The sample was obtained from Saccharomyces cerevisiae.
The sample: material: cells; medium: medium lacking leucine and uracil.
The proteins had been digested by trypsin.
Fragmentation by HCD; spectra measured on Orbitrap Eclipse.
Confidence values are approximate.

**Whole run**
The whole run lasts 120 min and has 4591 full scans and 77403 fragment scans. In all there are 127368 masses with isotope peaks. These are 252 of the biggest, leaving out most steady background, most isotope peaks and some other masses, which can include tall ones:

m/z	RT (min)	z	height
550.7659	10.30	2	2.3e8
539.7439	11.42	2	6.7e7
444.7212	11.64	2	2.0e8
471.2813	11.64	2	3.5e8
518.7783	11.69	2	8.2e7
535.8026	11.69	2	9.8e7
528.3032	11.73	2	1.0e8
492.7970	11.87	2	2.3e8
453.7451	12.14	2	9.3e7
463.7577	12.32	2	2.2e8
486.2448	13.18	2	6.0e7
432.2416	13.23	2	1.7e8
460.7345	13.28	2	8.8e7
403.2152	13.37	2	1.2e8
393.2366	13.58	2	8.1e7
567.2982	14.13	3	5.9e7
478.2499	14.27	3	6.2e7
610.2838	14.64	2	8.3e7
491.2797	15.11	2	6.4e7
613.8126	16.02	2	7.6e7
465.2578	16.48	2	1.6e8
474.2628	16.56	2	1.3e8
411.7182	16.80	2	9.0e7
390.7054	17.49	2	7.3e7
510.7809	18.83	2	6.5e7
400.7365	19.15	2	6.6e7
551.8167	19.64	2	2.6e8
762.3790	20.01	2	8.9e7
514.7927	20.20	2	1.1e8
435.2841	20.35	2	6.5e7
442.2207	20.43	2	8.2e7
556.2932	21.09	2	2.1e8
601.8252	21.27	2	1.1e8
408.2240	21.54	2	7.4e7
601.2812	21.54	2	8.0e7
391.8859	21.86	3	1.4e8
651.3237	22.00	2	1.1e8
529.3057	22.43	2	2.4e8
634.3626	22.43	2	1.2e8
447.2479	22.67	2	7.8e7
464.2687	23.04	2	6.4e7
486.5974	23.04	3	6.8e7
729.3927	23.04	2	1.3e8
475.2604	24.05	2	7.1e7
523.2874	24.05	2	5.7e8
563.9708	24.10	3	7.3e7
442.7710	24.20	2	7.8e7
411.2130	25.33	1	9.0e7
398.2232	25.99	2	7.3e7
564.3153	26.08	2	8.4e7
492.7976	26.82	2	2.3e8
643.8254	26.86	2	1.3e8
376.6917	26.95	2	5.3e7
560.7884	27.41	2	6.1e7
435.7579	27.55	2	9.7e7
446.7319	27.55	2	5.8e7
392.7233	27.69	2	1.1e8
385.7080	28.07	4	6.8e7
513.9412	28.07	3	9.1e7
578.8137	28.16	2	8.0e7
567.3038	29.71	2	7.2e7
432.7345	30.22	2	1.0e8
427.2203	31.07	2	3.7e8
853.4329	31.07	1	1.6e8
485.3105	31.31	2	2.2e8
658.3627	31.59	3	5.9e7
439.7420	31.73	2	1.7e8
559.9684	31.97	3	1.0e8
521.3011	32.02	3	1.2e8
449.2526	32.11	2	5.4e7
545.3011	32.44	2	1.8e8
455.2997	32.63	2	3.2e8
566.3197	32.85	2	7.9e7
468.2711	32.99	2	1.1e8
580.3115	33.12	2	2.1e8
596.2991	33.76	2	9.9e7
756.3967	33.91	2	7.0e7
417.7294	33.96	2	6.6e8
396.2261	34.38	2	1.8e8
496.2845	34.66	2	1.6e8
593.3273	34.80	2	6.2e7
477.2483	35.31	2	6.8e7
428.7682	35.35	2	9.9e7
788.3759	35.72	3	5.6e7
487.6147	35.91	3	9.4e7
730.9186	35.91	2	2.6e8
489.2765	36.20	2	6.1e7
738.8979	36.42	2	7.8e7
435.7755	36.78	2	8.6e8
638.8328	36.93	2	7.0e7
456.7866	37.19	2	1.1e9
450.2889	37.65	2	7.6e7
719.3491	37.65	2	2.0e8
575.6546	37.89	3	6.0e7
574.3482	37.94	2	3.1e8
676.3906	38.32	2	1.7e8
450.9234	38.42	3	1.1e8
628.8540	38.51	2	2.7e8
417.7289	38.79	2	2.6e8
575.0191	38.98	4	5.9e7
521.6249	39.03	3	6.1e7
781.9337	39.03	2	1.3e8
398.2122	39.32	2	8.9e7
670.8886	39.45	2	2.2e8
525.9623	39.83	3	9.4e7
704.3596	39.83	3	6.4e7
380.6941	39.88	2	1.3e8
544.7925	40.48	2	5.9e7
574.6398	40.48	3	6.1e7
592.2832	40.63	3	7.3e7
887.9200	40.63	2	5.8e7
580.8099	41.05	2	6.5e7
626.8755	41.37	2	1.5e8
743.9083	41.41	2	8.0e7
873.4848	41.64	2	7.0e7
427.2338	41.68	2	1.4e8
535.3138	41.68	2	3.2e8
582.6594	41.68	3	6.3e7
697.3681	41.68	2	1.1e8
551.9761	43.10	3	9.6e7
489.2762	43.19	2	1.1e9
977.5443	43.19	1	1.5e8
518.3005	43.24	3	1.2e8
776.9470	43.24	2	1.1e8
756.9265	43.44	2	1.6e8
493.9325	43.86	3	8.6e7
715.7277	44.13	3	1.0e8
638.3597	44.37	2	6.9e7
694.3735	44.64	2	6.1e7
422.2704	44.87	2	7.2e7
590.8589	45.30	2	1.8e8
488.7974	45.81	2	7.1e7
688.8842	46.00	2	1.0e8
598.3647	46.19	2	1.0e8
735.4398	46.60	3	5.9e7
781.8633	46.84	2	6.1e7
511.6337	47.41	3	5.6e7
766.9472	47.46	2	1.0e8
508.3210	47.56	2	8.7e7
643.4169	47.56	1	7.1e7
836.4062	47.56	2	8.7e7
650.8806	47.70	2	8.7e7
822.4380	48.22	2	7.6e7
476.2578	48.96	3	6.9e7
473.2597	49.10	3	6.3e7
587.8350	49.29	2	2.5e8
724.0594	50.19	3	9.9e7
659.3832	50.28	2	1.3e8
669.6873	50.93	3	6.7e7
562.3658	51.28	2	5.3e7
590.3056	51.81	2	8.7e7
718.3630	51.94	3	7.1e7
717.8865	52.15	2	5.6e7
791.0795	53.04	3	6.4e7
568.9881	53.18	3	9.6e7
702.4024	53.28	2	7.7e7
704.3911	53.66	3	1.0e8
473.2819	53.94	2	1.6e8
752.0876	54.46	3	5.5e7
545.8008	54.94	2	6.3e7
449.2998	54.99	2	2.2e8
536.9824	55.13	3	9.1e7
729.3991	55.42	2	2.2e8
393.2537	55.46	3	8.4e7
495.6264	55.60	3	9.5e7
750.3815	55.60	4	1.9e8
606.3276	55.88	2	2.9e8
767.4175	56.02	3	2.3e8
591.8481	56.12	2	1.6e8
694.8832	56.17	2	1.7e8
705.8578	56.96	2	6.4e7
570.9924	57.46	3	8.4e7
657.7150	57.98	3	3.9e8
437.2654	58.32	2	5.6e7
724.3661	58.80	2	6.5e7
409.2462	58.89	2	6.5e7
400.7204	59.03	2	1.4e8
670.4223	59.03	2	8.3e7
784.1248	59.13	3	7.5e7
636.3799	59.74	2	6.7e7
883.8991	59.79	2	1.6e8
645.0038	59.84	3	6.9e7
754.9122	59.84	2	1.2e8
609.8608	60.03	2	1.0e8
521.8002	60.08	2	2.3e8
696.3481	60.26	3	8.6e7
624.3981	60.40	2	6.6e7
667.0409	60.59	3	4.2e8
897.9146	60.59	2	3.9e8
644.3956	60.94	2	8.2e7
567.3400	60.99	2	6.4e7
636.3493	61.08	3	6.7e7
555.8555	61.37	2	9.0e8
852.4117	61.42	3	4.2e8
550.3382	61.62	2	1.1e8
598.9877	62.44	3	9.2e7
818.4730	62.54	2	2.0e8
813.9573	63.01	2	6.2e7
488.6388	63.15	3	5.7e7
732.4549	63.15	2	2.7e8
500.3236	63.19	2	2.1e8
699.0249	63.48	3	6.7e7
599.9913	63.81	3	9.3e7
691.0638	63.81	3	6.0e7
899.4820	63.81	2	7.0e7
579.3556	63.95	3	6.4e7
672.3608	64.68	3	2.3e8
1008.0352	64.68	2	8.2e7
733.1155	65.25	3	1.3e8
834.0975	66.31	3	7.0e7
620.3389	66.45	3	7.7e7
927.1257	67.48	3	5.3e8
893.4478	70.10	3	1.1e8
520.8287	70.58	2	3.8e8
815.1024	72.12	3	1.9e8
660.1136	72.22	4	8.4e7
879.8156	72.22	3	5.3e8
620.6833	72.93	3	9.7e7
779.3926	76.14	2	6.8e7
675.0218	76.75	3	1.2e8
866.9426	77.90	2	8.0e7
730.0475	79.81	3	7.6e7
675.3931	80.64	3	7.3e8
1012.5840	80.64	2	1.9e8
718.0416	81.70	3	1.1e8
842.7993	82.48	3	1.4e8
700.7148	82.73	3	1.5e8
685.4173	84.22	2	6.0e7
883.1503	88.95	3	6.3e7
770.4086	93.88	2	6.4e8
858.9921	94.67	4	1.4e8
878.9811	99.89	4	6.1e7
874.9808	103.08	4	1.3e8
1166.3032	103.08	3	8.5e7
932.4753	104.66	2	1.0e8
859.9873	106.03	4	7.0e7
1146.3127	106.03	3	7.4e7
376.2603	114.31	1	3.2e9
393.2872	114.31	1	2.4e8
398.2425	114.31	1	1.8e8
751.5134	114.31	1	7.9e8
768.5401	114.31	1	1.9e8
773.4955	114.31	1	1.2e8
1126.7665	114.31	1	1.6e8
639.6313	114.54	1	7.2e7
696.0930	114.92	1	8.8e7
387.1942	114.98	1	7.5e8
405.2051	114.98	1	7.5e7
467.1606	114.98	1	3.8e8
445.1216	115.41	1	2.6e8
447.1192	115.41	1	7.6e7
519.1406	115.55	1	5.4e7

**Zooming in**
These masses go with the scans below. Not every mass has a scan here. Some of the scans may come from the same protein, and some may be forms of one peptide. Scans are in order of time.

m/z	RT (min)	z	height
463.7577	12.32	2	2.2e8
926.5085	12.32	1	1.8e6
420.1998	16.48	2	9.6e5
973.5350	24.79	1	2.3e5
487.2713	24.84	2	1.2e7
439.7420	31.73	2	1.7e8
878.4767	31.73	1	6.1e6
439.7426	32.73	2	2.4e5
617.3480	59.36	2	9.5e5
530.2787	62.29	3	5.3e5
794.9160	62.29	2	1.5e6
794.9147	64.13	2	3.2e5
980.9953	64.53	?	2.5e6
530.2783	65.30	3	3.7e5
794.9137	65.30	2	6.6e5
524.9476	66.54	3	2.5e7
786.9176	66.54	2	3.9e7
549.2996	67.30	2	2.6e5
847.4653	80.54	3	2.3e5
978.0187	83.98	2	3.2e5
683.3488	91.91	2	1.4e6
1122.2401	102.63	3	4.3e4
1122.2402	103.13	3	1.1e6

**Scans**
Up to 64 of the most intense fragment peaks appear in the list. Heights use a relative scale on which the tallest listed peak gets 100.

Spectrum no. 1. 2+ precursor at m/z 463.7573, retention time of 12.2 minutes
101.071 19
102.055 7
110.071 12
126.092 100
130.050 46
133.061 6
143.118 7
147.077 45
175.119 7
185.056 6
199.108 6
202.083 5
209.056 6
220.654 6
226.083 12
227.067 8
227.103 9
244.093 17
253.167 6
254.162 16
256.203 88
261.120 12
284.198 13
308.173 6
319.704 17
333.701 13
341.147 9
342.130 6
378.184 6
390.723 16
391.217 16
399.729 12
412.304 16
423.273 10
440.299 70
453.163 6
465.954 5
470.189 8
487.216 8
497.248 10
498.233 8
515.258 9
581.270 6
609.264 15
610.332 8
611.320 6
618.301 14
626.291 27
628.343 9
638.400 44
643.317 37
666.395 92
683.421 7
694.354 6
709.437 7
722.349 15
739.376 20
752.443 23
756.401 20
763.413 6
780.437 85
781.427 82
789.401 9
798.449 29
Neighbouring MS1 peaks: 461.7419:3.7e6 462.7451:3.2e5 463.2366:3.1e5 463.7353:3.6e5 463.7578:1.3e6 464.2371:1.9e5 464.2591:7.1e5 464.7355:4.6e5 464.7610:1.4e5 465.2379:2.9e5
ID: K(ac)LRPENQ
Match probability: 0.95
From: Ketol-acid reductoisomerase, mitochondrial (ILV5, P06168)
Explained peaks: 101.071 [imm Q], 102.055 [imm E], 126.092 [imm K(ac)-NH3], 130.050 [y1-NH3], 143.118 [a1], 147.077 [y1], 199.108 [int PE-CO], 227.103 [int PE], 244.093 [y2-NH3], 254.162 [int RP], 256.203 [a2], 261.120 [y2], 284.198 [b2], 333.701 [b5 2+], 341.147 [int PEN], 390.723 [b6 2+], 412.304 [a3], 423.273 [b3-NH3], 440.299 [b3], 470.189 [y4-NH3], 487.216 [y4], 497.248 [int RPEN], 626.291 [y5-NH3], 638.400 [a5], 643.317 [y5], 666.395 [b5], 739.376 [y6-NH3], 752.443 [a6], 756.401 [y6], 763.413 [b6-NH3], 780.437 [b6]

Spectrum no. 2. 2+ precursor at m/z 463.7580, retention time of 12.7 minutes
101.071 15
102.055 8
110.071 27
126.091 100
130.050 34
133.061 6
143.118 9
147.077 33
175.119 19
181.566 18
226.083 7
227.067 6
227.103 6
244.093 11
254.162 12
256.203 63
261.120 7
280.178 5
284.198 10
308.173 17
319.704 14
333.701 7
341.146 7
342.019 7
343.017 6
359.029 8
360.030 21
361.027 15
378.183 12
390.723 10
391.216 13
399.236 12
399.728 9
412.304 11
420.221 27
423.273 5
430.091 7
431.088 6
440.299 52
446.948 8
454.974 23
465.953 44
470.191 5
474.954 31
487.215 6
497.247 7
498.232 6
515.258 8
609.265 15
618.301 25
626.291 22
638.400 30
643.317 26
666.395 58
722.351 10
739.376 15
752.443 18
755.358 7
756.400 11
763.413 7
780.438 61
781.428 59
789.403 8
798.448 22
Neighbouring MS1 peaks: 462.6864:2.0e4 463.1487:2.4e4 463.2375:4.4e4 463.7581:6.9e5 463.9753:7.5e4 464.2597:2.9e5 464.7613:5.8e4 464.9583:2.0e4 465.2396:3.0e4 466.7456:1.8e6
The same precursor as scan 1. Recurring here: scan 1's b5 2+, b6, b6 2+, y1, y2, y4, y5 and y6.
ID: K(ac)LRPENQ
Match probability: 0.98
From: Ketol-acid reductoisomerase, mitochondrial (ILV5, P06168)
Explained peaks: 101.071 [imm Q], 102.055 [imm E], 126.091 [imm K(ac)-NH3], 130.050 [y1-NH3], 143.118 [a1], 147.077 [y1], 244.093 [y2-NH3], 256.203 [a2], 261.120 [y2], 284.198 [b2], 333.701 [b5 2+], 341.146 [int PEN], 390.723 [b6 2+], 412.304 [a3], 423.273 [b3-NH3], 440.299 [b3], 470.191 [y4-NH3], 487.215 [y4], 497.247 [int RPEN], 626.291 [y5-NH3], 638.400 [a5], 643.317 [y5], 666.395 [b5], 739.376 [y6-NH3], 752.443 [a6], 756.400 [y6], 763.413 [b6-NH3], 780.438 [b6]

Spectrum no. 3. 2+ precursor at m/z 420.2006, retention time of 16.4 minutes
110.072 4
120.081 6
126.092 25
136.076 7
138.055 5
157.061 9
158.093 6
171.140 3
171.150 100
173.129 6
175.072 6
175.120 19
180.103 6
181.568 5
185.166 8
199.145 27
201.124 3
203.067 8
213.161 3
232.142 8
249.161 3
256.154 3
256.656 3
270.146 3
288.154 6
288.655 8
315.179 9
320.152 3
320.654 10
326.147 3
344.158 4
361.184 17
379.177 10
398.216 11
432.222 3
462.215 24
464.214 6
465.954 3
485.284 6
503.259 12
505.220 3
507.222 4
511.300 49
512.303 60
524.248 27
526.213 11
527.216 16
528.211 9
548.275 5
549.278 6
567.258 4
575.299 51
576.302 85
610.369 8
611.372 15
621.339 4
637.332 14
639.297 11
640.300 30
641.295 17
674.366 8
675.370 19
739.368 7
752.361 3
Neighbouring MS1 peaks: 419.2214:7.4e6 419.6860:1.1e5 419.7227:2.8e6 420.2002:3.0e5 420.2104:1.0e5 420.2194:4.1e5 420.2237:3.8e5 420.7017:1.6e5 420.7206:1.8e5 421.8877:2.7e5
ID: SDLYGER
Match probability: 0.90
From: Ketol-acid reductoisomerase, mitochondrial (ILV5, P06168)
Explained peaks: 136.076 [imm Y], 158.093 [y1-NH3], 175.072 [a2], 175.120 [y1], 203.067 [b2], 288.154 [a3], 344.158 [y3-NH3], 361.184 [y3], 507.222 [y4-NH3], 524.248 [y4], 637.332 [y5], 752.361 [y6]

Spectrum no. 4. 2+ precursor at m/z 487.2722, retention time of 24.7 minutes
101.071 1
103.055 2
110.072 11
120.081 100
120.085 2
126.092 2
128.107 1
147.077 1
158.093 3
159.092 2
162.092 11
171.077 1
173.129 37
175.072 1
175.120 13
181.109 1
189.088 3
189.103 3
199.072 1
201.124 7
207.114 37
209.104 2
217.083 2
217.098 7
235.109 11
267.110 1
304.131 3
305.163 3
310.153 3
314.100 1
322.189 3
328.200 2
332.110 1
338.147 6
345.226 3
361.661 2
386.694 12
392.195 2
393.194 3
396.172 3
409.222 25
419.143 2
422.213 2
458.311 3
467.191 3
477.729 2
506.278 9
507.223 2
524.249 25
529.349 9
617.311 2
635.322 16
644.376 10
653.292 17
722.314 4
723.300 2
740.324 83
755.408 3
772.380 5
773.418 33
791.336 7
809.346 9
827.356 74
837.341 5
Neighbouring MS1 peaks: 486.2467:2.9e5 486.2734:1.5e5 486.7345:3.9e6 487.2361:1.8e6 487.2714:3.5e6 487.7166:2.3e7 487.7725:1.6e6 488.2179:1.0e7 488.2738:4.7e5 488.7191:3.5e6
ID: TVEDAIK(ac)R
Match probability: 0.99
From: Ketol-acid reductoisomerase, mitochondrial (ILV5, P06168)
Explained peaks: 126.092 [imm K(ac)-NH3], 158.093 [y1-NH3], 173.129 [a2], 175.120 [y1], 201.124 [b2], 328.200 [y2-NH3], 345.226 [y2], 458.311 [y3], 529.349 [y4], 644.376 [y5], 755.408 [y6-H2O], 773.418 [y6]

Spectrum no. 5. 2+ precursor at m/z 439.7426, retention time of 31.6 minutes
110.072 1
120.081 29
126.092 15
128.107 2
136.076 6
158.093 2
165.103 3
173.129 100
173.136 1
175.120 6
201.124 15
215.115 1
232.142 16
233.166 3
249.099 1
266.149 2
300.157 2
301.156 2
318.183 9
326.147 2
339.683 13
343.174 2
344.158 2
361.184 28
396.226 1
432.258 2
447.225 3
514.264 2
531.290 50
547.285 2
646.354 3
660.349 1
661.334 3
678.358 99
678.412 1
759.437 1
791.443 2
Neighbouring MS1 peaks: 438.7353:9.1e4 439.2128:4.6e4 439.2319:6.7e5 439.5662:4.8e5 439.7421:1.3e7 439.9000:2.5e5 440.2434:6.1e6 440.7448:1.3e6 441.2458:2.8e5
ID: SLFK(ac)EGR
Match probability: 0.99
From: Ketol-acid reductoisomerase, mitochondrial (ILV5, P06168)
Explained peaks: 120.081 [imm F], 126.092 [imm K(ac)-NH3], 158.093 [y1-NH3], 173.129 [a2], 175.120 [y1], 201.124 [b2], 215.115 [y2-NH3], 232.142 [y2], 266.149 [y4 2+], 300.157 [int K(ac)E], 318.183 [int FK(ac)], 339.683 [y5 2+], 343.174 [y3-H2O], 344.158 [y3-NH3], 361.184 [y3], 396.226 [y6 2+], 447.225 [int FK(ac)E], 514.264 [y4-NH3], 531.290 [y4], 660.349 [y5-H2O], 661.334 [y5-NH3], 678.358 [y5], 791.443 [y6]
Likely co-fragmented peptide: YQQHIVDLSGR, 3+, precursor 439.23. Ions: 432.258 [y4], 547.285 [y5], 646.354 [y6], 759.437 [y7]

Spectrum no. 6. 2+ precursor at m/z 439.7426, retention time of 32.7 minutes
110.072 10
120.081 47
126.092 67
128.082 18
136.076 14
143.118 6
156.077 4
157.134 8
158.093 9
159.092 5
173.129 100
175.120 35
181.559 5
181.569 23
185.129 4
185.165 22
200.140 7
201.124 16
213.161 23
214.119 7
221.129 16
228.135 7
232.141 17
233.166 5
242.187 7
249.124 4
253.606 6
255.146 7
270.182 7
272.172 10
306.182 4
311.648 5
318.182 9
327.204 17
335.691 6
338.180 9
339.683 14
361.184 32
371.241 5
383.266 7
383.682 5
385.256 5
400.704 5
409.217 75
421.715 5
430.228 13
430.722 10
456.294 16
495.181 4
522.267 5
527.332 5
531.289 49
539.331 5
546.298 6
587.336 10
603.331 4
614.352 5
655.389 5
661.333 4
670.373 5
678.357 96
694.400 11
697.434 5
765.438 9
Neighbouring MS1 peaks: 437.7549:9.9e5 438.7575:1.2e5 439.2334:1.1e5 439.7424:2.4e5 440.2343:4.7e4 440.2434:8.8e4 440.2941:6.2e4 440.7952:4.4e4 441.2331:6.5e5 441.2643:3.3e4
Same precursor as scan 5. The peaks in common include that scan's b2, y1, y2, y3, y4, y5 and y5 2+.
ID: SLFK(ac)EGR
Match probability: 0.98
From: Ketol-acid reductoisomerase, mitochondrial (ILV5, P06168)
Explained peaks: 120.081 [imm F], 126.092 [imm K(ac)-NH3], 143.118 [imm K(ac)], 158.093 [y1-NH3], 173.129 [a2], 175.120 [y1], 201.124 [b2], 232.141 [y2], 318.182 [int FK(ac)], 339.683 [y5 2+], 361.184 [y3], 531.289 [y4], 661.333 [y5-NH3], 678.357 [y5]

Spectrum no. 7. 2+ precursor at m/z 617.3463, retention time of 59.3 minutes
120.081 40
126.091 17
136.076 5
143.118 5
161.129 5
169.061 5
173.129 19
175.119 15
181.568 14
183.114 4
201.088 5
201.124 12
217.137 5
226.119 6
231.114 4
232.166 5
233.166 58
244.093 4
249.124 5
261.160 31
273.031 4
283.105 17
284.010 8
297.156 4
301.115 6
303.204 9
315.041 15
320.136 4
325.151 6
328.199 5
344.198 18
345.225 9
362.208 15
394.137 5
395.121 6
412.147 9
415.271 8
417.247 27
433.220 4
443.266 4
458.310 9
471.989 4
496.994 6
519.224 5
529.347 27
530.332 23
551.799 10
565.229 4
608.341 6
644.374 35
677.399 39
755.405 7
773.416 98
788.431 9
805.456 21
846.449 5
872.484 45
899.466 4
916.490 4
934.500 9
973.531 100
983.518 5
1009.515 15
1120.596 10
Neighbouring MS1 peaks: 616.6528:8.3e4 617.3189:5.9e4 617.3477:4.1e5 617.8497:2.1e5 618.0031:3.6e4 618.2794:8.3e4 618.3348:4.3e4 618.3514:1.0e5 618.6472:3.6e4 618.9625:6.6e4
Against scan 4, the neutral mass is about 260.15 Da heavier. Shared peaks include that scan's y1, y2, y3, y4, y5 and y6.
ID: LFTVEDAIK(ac)R
Match probability: 0.99
From: Ketol-acid reductoisomerase, mitochondrial (ILV5, P06168)
Explained peaks: 120.081 [imm F], 126.091 [imm K(ac)-NH3], 143.118 [imm K(ac)], 173.129 [int TV-CO], 175.119 [y1], 183.114 [int TV-H2O], 201.124 [int TV], 231.114 [int FT-H2O], 233.166 [a2], 249.124 [int FT], 261.160 [b2], 328.199 [y2-NH3], 344.198 [b3-H2O], 345.225 [y2], 362.208 [b3], 443.266 [b4-H2O], 458.310 [y3], 529.347 [y4], 551.799 [y9-H2O 2+], 608.341 [prec-H2O 2+], 644.374 [y5], 755.405 [y6-H2O], 773.416 [y6], 872.484 [y7], 973.531 [y8], 1120.596 [y9]

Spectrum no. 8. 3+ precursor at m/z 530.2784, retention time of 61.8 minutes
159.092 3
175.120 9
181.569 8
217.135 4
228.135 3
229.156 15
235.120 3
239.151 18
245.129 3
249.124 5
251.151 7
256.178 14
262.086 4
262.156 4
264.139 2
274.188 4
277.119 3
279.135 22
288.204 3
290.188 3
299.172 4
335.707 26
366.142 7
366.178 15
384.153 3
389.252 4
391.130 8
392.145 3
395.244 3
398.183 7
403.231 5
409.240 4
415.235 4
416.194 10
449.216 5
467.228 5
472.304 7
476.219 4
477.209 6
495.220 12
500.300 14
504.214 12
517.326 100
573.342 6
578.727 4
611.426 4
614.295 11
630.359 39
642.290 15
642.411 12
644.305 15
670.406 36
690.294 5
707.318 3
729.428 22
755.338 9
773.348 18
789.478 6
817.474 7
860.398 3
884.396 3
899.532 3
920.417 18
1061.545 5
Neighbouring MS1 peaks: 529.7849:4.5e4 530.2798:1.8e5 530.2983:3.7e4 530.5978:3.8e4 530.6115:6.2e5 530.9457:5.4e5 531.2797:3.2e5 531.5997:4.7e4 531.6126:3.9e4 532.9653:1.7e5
ID: NM(ox)EIWK(ac)VGK(ac)EVR
Match probability: 0.90
From: Ketol-acid reductoisomerase, mitochondrial (ILV5, P06168)
Explained peaks: 159.092 [imm W], 175.120 [y1], 256.178 [y2-H2O], 262.086 [b2], 274.188 [y2], 391.130 [b3], 403.231 [y3], 476.219 [a4], 504.214 [b4], 573.342 [y4], 630.359 [y5], 690.294 [b5], 729.428 [y6], 860.398 [b6], 899.532 [y7]

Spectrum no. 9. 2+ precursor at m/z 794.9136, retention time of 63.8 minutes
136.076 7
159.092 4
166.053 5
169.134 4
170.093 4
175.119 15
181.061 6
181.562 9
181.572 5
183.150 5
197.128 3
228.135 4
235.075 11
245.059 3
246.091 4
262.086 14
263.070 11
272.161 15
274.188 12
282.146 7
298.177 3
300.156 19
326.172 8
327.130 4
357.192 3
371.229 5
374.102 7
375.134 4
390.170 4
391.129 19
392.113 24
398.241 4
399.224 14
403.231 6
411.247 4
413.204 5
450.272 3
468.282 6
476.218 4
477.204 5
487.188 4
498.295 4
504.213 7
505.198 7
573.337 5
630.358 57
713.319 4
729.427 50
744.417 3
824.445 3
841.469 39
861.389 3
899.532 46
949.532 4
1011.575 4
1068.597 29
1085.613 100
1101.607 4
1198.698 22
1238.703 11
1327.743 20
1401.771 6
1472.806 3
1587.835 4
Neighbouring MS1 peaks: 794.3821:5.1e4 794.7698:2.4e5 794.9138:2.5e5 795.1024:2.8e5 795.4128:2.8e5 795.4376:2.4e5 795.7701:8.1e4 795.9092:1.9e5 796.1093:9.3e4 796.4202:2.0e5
Same neutral mass as scan 8, in a different charge state, but 2 min later. The peaks in common include that scan's b4, y1, y2, y3, y4, y5, y6 and y7.
ID: NM(ox)EIWK(ac)VGK(ac)EVR
Match probability: 0.90
From: Ketol-acid reductoisomerase, mitochondrial (ILV5, P06168)
Explained peaks: 159.092 [imm W], 175.119 [y1], 228.135 [int GK(ac)], 245.059 [b2-NH3], 262.086 [b2], 272.161 [int K(ac)E-CO], 274.188 [y2], 282.146 [int K(ac)E-H2O], 300.156 [int K(ac)E], 327.130 [b3-CH4SO], 357.192 [int WK(ac)], 374.102 [b3-NH3], 390.170 [int M(ox)EI], 391.129 [b3], 399.224 [int K(ac)EV], 403.231 [y3], 450.272 [y7 2+], 476.218 [a4], 487.188 [b4-NH3], 504.213 [b4], 573.337 [y4], 630.358 [y5], 729.427 [y6], 899.532 [y7], 1085.613 [y8], 1198.698 [y9], 1327.743 [y10]

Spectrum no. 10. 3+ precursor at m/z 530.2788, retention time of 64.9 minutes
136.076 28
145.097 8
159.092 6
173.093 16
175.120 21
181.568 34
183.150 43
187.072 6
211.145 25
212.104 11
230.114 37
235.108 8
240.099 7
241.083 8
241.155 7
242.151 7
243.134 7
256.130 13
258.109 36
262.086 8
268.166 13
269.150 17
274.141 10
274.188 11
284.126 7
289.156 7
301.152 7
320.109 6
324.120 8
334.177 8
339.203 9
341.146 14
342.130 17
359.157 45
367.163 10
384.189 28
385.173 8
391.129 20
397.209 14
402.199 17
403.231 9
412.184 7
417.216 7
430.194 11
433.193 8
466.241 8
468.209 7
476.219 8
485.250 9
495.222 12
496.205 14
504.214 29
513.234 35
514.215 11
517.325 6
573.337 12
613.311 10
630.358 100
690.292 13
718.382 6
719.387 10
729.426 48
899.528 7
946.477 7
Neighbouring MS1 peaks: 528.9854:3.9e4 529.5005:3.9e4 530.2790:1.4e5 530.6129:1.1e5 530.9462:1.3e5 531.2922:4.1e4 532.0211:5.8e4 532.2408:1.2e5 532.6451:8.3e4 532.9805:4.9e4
Same precursor as scan 8, but 3 min later. The peaks in common include scan 8's b5, y1, y2, y3, y4, y5, y6 and y7.
ID: NM(ox)EIWK(ac)VGK(ac)EVR
Match probability: 0.90
From: Ketol-acid reductoisomerase, mitochondrial (ILV5, P06168)
Explained peaks: 159.092 [imm W], 175.120 [y1], 262.086 [b2], 274.188 [y2], 391.129 [b3], 403.231 [y3], 476.219 [a4], 504.214 [b4], 573.337 [y4], 630.358 [y5], 690.292 [b5], 729.426 [y6], 899.528 [y7]

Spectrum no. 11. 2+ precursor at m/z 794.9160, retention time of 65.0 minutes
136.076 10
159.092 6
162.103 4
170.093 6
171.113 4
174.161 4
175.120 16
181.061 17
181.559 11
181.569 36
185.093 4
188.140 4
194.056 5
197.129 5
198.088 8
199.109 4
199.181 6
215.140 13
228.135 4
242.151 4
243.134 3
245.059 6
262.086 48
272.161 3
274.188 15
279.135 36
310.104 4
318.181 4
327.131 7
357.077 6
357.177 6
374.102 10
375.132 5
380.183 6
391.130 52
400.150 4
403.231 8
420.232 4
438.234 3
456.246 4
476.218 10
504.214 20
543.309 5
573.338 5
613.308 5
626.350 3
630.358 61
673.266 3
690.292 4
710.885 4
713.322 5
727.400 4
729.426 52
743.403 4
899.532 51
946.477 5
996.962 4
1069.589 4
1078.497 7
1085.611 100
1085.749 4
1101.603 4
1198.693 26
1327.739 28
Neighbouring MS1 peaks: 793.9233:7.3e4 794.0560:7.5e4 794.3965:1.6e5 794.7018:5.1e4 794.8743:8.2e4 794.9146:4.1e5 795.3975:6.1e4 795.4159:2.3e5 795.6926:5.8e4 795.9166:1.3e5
Same neutral mass as scan 10, at another charge and at about the same time. The peaks in common include that scan's b5, y1, y2, y3, y4, y5, y6 and y7.
ID: NM(ox)EIWK(ac)VGK(ac)EVR
Match probability: 0.90
From: Ketol-acid reductoisomerase, mitochondrial (ILV5, P06168)
Explained peaks: 159.092 [imm W], 175.120 [y1], 198.088 [b2-CH4SO], 215.140 [int EI-CO], 228.135 [int GK(ac)], 243.134 [int EI], 245.059 [b2-NH3], 262.086 [b2], 274.188 [y2], 327.131 [b3-CH4SO], 357.177 [int GK(ac)E], 374.102 [b3-NH3], 391.130 [b3], 403.231 [y3], 456.246 [int VGK(ac)E], 476.218 [a4], 504.214 [b4], 543.309 [y8 2+], 573.338 [y4], 630.358 [y5], 673.266 [b5-NH3], 690.292 [b5], 729.426 [y6], 899.532 [y7], 1085.611 [y8], 1198.693 [y9], 1327.739 [y10]

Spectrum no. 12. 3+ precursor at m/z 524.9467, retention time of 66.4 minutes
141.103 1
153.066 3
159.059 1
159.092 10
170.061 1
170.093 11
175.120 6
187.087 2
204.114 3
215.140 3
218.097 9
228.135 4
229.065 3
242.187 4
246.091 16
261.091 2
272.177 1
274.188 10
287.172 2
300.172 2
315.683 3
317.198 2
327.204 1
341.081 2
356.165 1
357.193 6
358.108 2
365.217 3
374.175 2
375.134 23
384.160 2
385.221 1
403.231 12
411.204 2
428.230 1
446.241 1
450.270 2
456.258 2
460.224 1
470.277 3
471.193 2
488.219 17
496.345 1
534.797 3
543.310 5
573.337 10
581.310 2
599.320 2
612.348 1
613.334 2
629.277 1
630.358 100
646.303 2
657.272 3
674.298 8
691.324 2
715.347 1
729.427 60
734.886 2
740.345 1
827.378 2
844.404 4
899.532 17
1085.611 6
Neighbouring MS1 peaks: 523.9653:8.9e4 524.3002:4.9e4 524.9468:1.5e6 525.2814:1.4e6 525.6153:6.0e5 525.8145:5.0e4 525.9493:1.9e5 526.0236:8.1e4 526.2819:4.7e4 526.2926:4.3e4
Compared with scan 9, the neutral mass is about 15.99 Da lighter. The peaks in common include scan 9's y2, y3, y4, y5, y6, y7, y7 2+ and y8. Shifted by that mass: that scan's b2 to 246.091, b3 to 375.134, b4 to 488.219.
ID: NMEIWK(ac)VGK(ac)EVR
Match probability: 0.90
From: Ketol-acid reductoisomerase, mitochondrial (ILV5, P06168)
Explained peaks: 159.092 [imm W], 175.120 [y1], 218.097 [a2], 228.135 [int GK(ac)], 229.065 [b2-NH3], 246.091 [b2], 261.091 [int ME], 272.177 [int IW-CO], 274.188 [y2], 287.172 [y4 2+], 300.172 [int IW], 315.683 [y5 2+], 327.204 [int K(ac)VG], 356.165 [int MEI-H2O], 357.193 [int WK(ac)], 358.108 [b3-NH3], 365.217 [y6 2+], 374.175 [int MEI], 375.134 [b3], 385.221 [y3-H2O], 403.231 [y3], 450.270 [y7 2+], 460.224 [a4], 470.277 [int IWK(ac)], 471.193 [b4-NH3], 488.219 [b4], 534.797 [y8-NH3 2+], 543.310 [y8 2+], 573.337 [y4], 599.320 [int EIWK(ac)], 612.348 [y5-H2O], 613.334 [y5-NH3], 630.358 [y5], 646.303 [a5], 657.272 [b5-NH3], 674.298 [b5], 729.427 [y6], 827.378 [b6-NH3], 844.404 [b6], 899.532 [y7], 1085.611 [y8]

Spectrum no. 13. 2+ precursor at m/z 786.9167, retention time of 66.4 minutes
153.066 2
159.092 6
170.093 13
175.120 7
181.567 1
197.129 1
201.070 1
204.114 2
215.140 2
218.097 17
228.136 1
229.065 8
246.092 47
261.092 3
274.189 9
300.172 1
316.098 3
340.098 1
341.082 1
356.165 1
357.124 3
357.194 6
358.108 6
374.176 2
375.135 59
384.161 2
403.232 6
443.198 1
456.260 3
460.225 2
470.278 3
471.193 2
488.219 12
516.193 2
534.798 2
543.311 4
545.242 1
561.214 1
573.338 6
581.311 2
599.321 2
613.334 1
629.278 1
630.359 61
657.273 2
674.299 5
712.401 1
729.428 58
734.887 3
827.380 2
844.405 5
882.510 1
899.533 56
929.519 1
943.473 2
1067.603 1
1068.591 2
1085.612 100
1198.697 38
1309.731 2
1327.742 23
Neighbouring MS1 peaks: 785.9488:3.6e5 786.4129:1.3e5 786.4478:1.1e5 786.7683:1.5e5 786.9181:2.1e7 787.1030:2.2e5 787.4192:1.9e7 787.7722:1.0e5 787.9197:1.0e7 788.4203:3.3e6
Same neutral mass as scan 12, at another charge and at about the same time. Shared peaks include that scan's y2, y3, y4, y5, y6, y7, y8 and y8 2+.
ID: NMEIWK(ac)VGK(ac)EVR
Match probability: 0.90
From: Ketol-acid reductoisomerase, mitochondrial (ILV5, P06168)
Explained peaks: 159.092 [imm W], 175.120 [y1], 218.097 [a2], 228.136 [int GK(ac)], 229.065 [b2-NH3], 246.092 [b2], 261.092 [int ME], 274.189 [y2], 300.172 [int IW], 356.165 [int MEI-H2O], 357.124 [b3-H2O], 357.194 [int WK(ac)], 358.108 [b3-NH3], 374.176 [int MEI], 375.135 [b3], 403.232 [y3], 456.260 [int WK(ac)V], 460.225 [a4], 470.278 [int IWK(ac)], 471.193 [b4-NH3], 488.219 [b4], 534.798 [y8-NH3 2+], 543.311 [y8 2+], 573.338 [y4], 599.321 [int EIWK(ac)], 613.334 [y5-NH3], 630.359 [y5], 657.273 [b5-NH3], 674.299 [b5], 712.401 [y6-NH3], 729.428 [y6], 827.380 [b6-NH3], 844.405 [b6], 882.510 [y7-NH3], 899.533 [y7], 943.473 [b7], 1067.603 [y8-H2O], 1068.591 [y8-NH3], 1085.612 [y8], 1198.697 [y9], 1309.731 [y10-H2O], 1327.742 [y10]

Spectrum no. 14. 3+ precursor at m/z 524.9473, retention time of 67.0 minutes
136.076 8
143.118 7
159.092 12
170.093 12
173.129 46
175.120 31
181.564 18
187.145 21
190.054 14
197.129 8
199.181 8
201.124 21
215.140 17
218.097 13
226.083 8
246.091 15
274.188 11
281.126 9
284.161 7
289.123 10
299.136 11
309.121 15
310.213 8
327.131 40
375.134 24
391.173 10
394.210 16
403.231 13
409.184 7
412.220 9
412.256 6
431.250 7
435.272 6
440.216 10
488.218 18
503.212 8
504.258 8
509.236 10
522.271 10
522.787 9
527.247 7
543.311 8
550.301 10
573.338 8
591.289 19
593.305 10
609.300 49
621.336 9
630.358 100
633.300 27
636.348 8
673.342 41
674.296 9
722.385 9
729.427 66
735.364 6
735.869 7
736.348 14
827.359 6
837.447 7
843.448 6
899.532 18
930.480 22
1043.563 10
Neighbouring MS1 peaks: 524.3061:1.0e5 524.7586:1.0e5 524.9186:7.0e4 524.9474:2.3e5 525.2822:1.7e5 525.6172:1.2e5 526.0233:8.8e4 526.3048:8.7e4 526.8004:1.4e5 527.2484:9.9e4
The same neutral mass as scan 13, at another charge. Shared peaks include that scan's y1, y2, y3, y4, y5, y6, y7 and y8 2+.
ID: NMEIWK(ac)VGK(ac)EVR
Match probability: 0.90
From: Ketol-acid reductoisomerase, mitochondrial (ILV5, P06168)
Explained peaks: 143.118 [imm K(ac)], 159.092 [imm W], 175.120 [y1], 218.097 [a2], 246.091 [b2], 274.188 [y2], 375.134 [b3], 403.231 [y3], 488.218 [b4], 543.311 [y8 2+], 573.338 [y4], 630.358 [y5], 674.296 [b5], 729.427 [y6], 899.532 [y7]

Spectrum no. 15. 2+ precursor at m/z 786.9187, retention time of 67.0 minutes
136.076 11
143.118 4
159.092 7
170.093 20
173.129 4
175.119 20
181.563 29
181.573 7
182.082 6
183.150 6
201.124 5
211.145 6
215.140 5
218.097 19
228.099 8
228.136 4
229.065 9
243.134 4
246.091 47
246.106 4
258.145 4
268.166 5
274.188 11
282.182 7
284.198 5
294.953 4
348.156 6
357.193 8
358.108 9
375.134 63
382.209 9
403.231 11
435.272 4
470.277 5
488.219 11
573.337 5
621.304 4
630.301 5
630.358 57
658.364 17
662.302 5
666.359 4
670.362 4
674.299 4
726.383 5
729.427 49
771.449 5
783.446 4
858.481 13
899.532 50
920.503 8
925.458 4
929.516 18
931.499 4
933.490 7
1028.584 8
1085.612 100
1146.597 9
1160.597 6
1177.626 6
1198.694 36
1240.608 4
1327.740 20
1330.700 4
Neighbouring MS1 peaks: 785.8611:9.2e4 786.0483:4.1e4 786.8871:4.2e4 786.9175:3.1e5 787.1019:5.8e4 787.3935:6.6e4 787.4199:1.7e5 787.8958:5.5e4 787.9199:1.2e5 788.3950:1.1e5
The same neutral mass as scan 14, in a different charge state and at about the same time. Shared peaks include scan 14's b5, y1, y2, y3, y4, y5, y6 and y7.
ID: NMEIWK(ac)VGK(ac)EVR
Match probability: 0.90
From: Ketol-acid reductoisomerase, mitochondrial (ILV5, P06168)
Explained peaks: 143.118 [imm K(ac)], 159.092 [imm W], 175.119 [y1], 215.140 [int EI-CO], 218.097 [a2], 228.136 [int GK(ac)], 229.065 [b2-NH3], 243.134 [int EI], 246.091 [b2], 274.188 [y2], 357.193 [int WK(ac)], 358.108 [b3-NH3], 375.134 [b3], 403.231 [y3], 470.277 [int IWK(ac)], 488.219 [b4], 573.337 [y4], 630.358 [y5], 674.299 [b5], 729.427 [y6], 899.532 [y7], 925.458 [b7-H2O], 1085.612 [y8], 1198.694 [y9], 1327.740 [y10]

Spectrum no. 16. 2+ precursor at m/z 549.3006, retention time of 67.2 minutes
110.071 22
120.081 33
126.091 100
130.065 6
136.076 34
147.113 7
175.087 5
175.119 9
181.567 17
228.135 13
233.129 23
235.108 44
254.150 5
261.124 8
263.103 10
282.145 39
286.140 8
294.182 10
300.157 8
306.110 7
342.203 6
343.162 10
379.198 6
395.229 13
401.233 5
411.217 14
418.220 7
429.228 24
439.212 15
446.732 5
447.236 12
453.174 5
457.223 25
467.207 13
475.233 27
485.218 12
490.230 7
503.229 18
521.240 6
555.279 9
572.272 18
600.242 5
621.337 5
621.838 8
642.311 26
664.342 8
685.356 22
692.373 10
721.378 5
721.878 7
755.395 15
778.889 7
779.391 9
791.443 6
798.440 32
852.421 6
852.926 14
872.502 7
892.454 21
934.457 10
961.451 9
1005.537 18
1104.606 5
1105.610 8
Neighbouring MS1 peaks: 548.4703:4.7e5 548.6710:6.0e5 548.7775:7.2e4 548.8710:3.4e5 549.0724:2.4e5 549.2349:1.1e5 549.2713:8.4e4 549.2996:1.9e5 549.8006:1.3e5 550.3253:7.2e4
ID: EK(ac)LLDYFK
Match probability: 0.99
From: Ketol-acid reductoisomerase, mitochondrial (ILV5, P06168)
Explained peaks: 120.081 [imm F], 126.091 [imm K(ac)-NH3], 136.076 [imm Y], 147.113 [y1], 282.145 [b2-H2O], 294.182 [y2], 300.157 [b2], 342.203 [int LLD], 395.229 [b3-H2O], 572.272 [y4], 685.356 [y5], 798.440 [y6], 934.457 [b7-NH3]

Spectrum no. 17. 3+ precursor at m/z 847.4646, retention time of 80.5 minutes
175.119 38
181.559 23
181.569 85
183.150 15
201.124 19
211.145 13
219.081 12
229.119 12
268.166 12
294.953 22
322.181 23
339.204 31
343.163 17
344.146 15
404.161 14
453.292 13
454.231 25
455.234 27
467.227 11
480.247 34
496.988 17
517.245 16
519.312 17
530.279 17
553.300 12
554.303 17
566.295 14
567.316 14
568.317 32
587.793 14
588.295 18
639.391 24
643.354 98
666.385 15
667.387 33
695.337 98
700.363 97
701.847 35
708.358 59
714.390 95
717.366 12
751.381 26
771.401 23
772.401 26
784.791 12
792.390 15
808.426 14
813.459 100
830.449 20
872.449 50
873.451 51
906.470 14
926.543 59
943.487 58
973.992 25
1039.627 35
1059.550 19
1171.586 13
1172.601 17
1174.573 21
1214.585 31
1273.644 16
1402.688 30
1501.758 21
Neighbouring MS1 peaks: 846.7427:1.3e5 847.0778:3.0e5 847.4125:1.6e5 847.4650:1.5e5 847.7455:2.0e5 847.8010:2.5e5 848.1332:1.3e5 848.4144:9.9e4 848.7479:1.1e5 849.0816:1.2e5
ID: DLTHVEPPK(ac)DLDVILVAPK(ac)GSGR
Match probability: 0.90
From: Ketol-acid reductoisomerase, mitochondrial (ILV5, P06168)
Explained peaks: 175.119 [y1], 201.124 [a2], 229.119 [b2], 268.166 [int PK(ac)], 322.181 [y6 2+], 339.204 [int APK(ac)], 344.146 [int DLD], 467.227 [b4], 480.247 [int PPK(ac)D], 530.279 [b9 2+], 566.295 [b5], 587.793 [b10 2+], 588.295 [b10 2+ 13C], 643.354 [y6], 695.337 [b6], 701.847 [b12 2+], 708.358 [int PPK(ac)DLD], 714.390 [y7], 751.381 [b13 2+], 792.390 [b7], 813.459 [y8], 926.543 [y9], 1039.627 [y10], 1059.550 [b9], 1174.573 [b10], 1402.688 [b12], 1501.758 [b13]

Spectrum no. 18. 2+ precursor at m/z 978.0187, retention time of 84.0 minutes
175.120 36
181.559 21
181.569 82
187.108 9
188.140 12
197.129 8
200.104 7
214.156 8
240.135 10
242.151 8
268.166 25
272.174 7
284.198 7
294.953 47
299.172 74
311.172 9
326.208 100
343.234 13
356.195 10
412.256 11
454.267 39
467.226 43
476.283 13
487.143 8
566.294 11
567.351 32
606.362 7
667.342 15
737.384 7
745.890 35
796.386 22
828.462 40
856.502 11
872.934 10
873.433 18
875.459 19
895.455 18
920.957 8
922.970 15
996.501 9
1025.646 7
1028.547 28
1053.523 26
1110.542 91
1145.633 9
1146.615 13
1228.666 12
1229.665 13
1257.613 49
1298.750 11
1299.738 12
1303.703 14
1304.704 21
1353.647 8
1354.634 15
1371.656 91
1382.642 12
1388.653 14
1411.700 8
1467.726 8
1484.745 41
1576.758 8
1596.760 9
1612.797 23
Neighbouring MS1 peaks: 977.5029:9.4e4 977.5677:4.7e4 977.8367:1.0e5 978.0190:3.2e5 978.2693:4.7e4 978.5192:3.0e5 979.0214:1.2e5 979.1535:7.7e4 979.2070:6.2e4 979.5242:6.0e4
ID: GLK(ac)QINFGGTVETVYER isolated at M+2
Match probability: 0.99
From: Ketol-acid reductoisomerase, mitochondrial (ILV5, P06168)
Explained peaks: 175.120 [y1], 356.195 [int QIN], 412.256 [int LK(ac)Q], 467.226 [y3], 566.294 [y4], 667.342 [y5], 796.386 [y6], 895.455 [y7], 996.501 [y8], 1053.523 [y9], 1110.542 [y10], 1257.613 [y11], 1353.647 [y12-H2O], 1354.634 [y12-NH3], 1371.656 [y12], 1467.726 [y13-NH3], 1484.745 [y13], 1612.797 [y14]

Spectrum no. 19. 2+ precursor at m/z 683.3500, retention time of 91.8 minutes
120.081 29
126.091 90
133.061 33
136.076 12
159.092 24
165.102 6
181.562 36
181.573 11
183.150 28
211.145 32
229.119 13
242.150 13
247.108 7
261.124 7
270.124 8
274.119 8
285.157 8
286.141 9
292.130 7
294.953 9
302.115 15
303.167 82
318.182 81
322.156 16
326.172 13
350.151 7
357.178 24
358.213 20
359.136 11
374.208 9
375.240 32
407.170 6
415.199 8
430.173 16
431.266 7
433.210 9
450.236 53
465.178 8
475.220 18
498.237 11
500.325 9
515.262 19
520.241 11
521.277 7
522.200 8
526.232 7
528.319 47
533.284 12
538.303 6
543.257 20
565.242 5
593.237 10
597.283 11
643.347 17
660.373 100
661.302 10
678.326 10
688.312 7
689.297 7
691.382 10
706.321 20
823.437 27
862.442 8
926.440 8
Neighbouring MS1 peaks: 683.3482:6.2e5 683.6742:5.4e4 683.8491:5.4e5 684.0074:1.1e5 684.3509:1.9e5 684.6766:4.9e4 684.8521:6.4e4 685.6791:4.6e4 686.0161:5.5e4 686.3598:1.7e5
ID: GALDWYPIFK(ac)N
Match probability: 0.99
From: Ketol-acid reductoisomerase, mitochondrial (ILV5, P06168)
Explained peaks: 120.081 [imm F], 126.091 [imm K(ac)-NH3], 133.061 [y1], 136.076 [imm Y], 159.092 [imm W], 242.150 [b3], 285.157 [y2-H2O], 286.141 [y2-NH3], 303.167 [y2], 357.178 [b4], 358.213 [int PIF], 374.208 [int YPI], 415.199 [int LDW], 431.266 [int IFK(ac)], 433.210 [y3-NH3], 450.236 [y3], 465.178 [int DWY], 515.262 [a5], 521.277 [int YPIF], 528.319 [int PIFK(ac)], 543.257 [b5], 643.347 [y5-NH3], 660.373 [y5], 678.326 [a6], 688.312 [b6-H2O], 706.321 [b6], 823.437 [y6]

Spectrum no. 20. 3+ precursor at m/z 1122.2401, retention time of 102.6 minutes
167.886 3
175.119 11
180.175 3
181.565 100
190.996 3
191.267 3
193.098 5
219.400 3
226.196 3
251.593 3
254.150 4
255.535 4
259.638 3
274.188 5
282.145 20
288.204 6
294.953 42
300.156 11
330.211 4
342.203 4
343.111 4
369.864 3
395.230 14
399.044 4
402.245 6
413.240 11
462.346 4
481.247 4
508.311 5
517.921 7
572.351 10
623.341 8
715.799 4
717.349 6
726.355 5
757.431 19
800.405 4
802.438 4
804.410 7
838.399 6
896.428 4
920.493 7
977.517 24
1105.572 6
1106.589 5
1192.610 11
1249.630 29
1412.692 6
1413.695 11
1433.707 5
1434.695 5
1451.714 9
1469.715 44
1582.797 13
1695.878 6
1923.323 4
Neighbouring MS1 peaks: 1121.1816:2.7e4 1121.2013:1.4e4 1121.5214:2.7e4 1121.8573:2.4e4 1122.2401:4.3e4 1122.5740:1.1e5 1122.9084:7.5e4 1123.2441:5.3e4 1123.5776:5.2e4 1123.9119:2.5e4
ID: EK(ac)LLDYFK(ac)NDTFALIGYGSQGYGQGLNLR
Match probability: 0.90
From: Ketol-acid reductoisomerase, mitochondrial (ILV5, P06168)
Explained peaks: 175.119 [y1], 282.145 [b2-H2O], 288.204 [y2], 300.156 [b2], 342.203 [int LLD], 395.230 [b3-H2O], 402.245 [y3], 413.240 [b3], 481.247 [int YFK(ac)], 508.311 [b4-H2O], 572.351 [y5], 623.341 [b5-H2O], 717.349 [b11-H2O 2+], 726.355 [b11 2+], 757.431 [y7], 804.410 [b6], 920.493 [y8], 977.517 [y9], 1105.572 [y10], 1192.610 [y11], 1249.630 [y12], 1412.692 [y13], 1433.707 [b11-H2O], 1451.714 [b11], 1469.715 [y14], 1582.797 [y15], 1695.878 [y16]

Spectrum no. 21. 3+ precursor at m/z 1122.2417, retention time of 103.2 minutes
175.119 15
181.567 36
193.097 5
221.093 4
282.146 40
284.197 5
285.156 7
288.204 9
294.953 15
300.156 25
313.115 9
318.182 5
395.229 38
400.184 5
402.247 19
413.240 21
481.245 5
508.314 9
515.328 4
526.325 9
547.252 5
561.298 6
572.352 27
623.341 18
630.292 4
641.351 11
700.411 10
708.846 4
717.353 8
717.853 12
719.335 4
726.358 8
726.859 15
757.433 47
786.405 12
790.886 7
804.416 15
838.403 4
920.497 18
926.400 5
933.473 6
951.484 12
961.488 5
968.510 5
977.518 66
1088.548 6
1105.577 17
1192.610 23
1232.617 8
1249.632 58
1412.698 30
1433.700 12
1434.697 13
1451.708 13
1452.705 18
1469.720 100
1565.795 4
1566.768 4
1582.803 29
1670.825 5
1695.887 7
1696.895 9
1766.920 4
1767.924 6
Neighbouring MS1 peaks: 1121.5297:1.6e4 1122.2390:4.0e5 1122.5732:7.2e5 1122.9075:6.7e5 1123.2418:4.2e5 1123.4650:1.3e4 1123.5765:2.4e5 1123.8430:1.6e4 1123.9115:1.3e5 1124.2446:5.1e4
Same precursor as scan 20. The peaks in common include that scan's y9, y10, y11, y12, y13, y14, y15 and y16.
ID: EK(ac)LLDYFK(ac)NDTFALIGYGSQGYGQGLNLR
Match probability: 0.85
From: Ketol-acid reductoisomerase, mitochondrial (ILV5, P06168)
Explained peaks: 175.119 [y1], 193.097 [int GY-CO], 221.093 [int GY], 282.146 [b2-H2O], 284.197 [int K(ac)L], 285.156 [int K(ac)N], 288.204 [y2], 300.156 [b2], 318.182 [int FK(ac)], 395.229 [b3-H2O], 400.184 [int K(ac)ND], 402.247 [y3], 413.240 [b3], 481.245 [int YFK(ac)], 508.314 [b4-H2O], 515.328 [y4], 526.325 [b4], 547.252 [int FK(ac)ND], 561.298 [b8 2+], 572.352 [y5], 623.341 [b5-H2O], 641.351 [b5], 700.411 [y6], 717.353 [b11-H2O 2+], 717.853 [b11-H2O 2+ 13C], 726.358 [b11 2+], 757.433 [y7], 786.405 [b6-H2O], 790.886 [b12-H2O 2+], 804.416 [b6], 920.497 [y8], 933.473 [b7-H2O], 951.484 [b7], 977.518 [y9], 1088.548 [y10-NH3], 1105.577 [y10], 1192.610 [y11], 1249.632 [y12], 1412.698 [y13], 1433.700 [b11-H2O], 1434.697 [b11-H2O 13C], 1451.708 [b11], 1452.705 [b11 13C], 1469.720 [y14], 1582.803 [y15], 1695.887 [y16], 1696.895 [y16 13C], 1766.920 [y17], 1767.924 [y17 13C]

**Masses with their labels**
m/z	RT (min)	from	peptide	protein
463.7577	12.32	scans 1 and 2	K(ac)LRPENQ	ILV5
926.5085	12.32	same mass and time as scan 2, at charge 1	K(ac)LRPENQ	ILV5
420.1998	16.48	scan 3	SDLYGER	ILV5
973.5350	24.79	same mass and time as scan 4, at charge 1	TVEDAIK(ac)R	ILV5
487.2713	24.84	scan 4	TVEDAIK(ac)R	ILV5
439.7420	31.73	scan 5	SLFK(ac)EGR	ILV5
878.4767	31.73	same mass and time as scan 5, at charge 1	SLFK(ac)EGR	ILV5
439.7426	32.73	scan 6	SLFK(ac)EGR	ILV5
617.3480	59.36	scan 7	LFTVEDAIK(ac)R	ILV5
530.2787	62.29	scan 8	NM(ox)EIWK(ac)VGK(ac)EVR	ILV5
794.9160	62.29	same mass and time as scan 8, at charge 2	NM(ox)EIWK(ac)VGK(ac)EVR	ILV5
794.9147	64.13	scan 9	NM(ox)EIWK(ac)VGK(ac)EVR	ILV5
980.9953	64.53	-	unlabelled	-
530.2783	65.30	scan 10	NM(ox)EIWK(ac)VGK(ac)EVR	ILV5
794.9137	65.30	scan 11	NM(ox)EIWK(ac)VGK(ac)EVR	ILV5
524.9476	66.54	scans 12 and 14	NMEIWK(ac)VGK(ac)EVR	ILV5
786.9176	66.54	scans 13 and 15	NMEIWK(ac)VGK(ac)EVR	ILV5
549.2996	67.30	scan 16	EK(ac)LLDYFK	ILV5
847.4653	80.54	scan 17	DLTHVEPPK(ac)DLDVILVAPK(ac)GSGR	ILV5
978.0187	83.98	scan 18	GLK(ac)QINFGGTVETVYER isolated at M+2	ILV5
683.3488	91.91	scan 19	GALDWYPIFK(ac)N	ILV5
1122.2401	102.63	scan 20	EK(ac)LLDYFK(ac)NDTFALIGYGSQGYGQGLNLR	ILV5
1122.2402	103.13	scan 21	EK(ac)LLDYFK(ac)NDTFALIGYGSQGYGQGLNLR	ILV5

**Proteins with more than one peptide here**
- Scans 1, 2, 3, 4, 5, 6, 7, 8, 9, 10, 11, 12, 13, 14, 15, 16, 17, 18, 19, 20 and 21: 11 peptides of Ketol-acid reductoisomerase, mitochondrial (ILV5, P06168). These scans cover residues 47-63, 69-97, 128-137, 179-201, 205-211, 254-260, 323-333 and 377-395 of its 395 residues.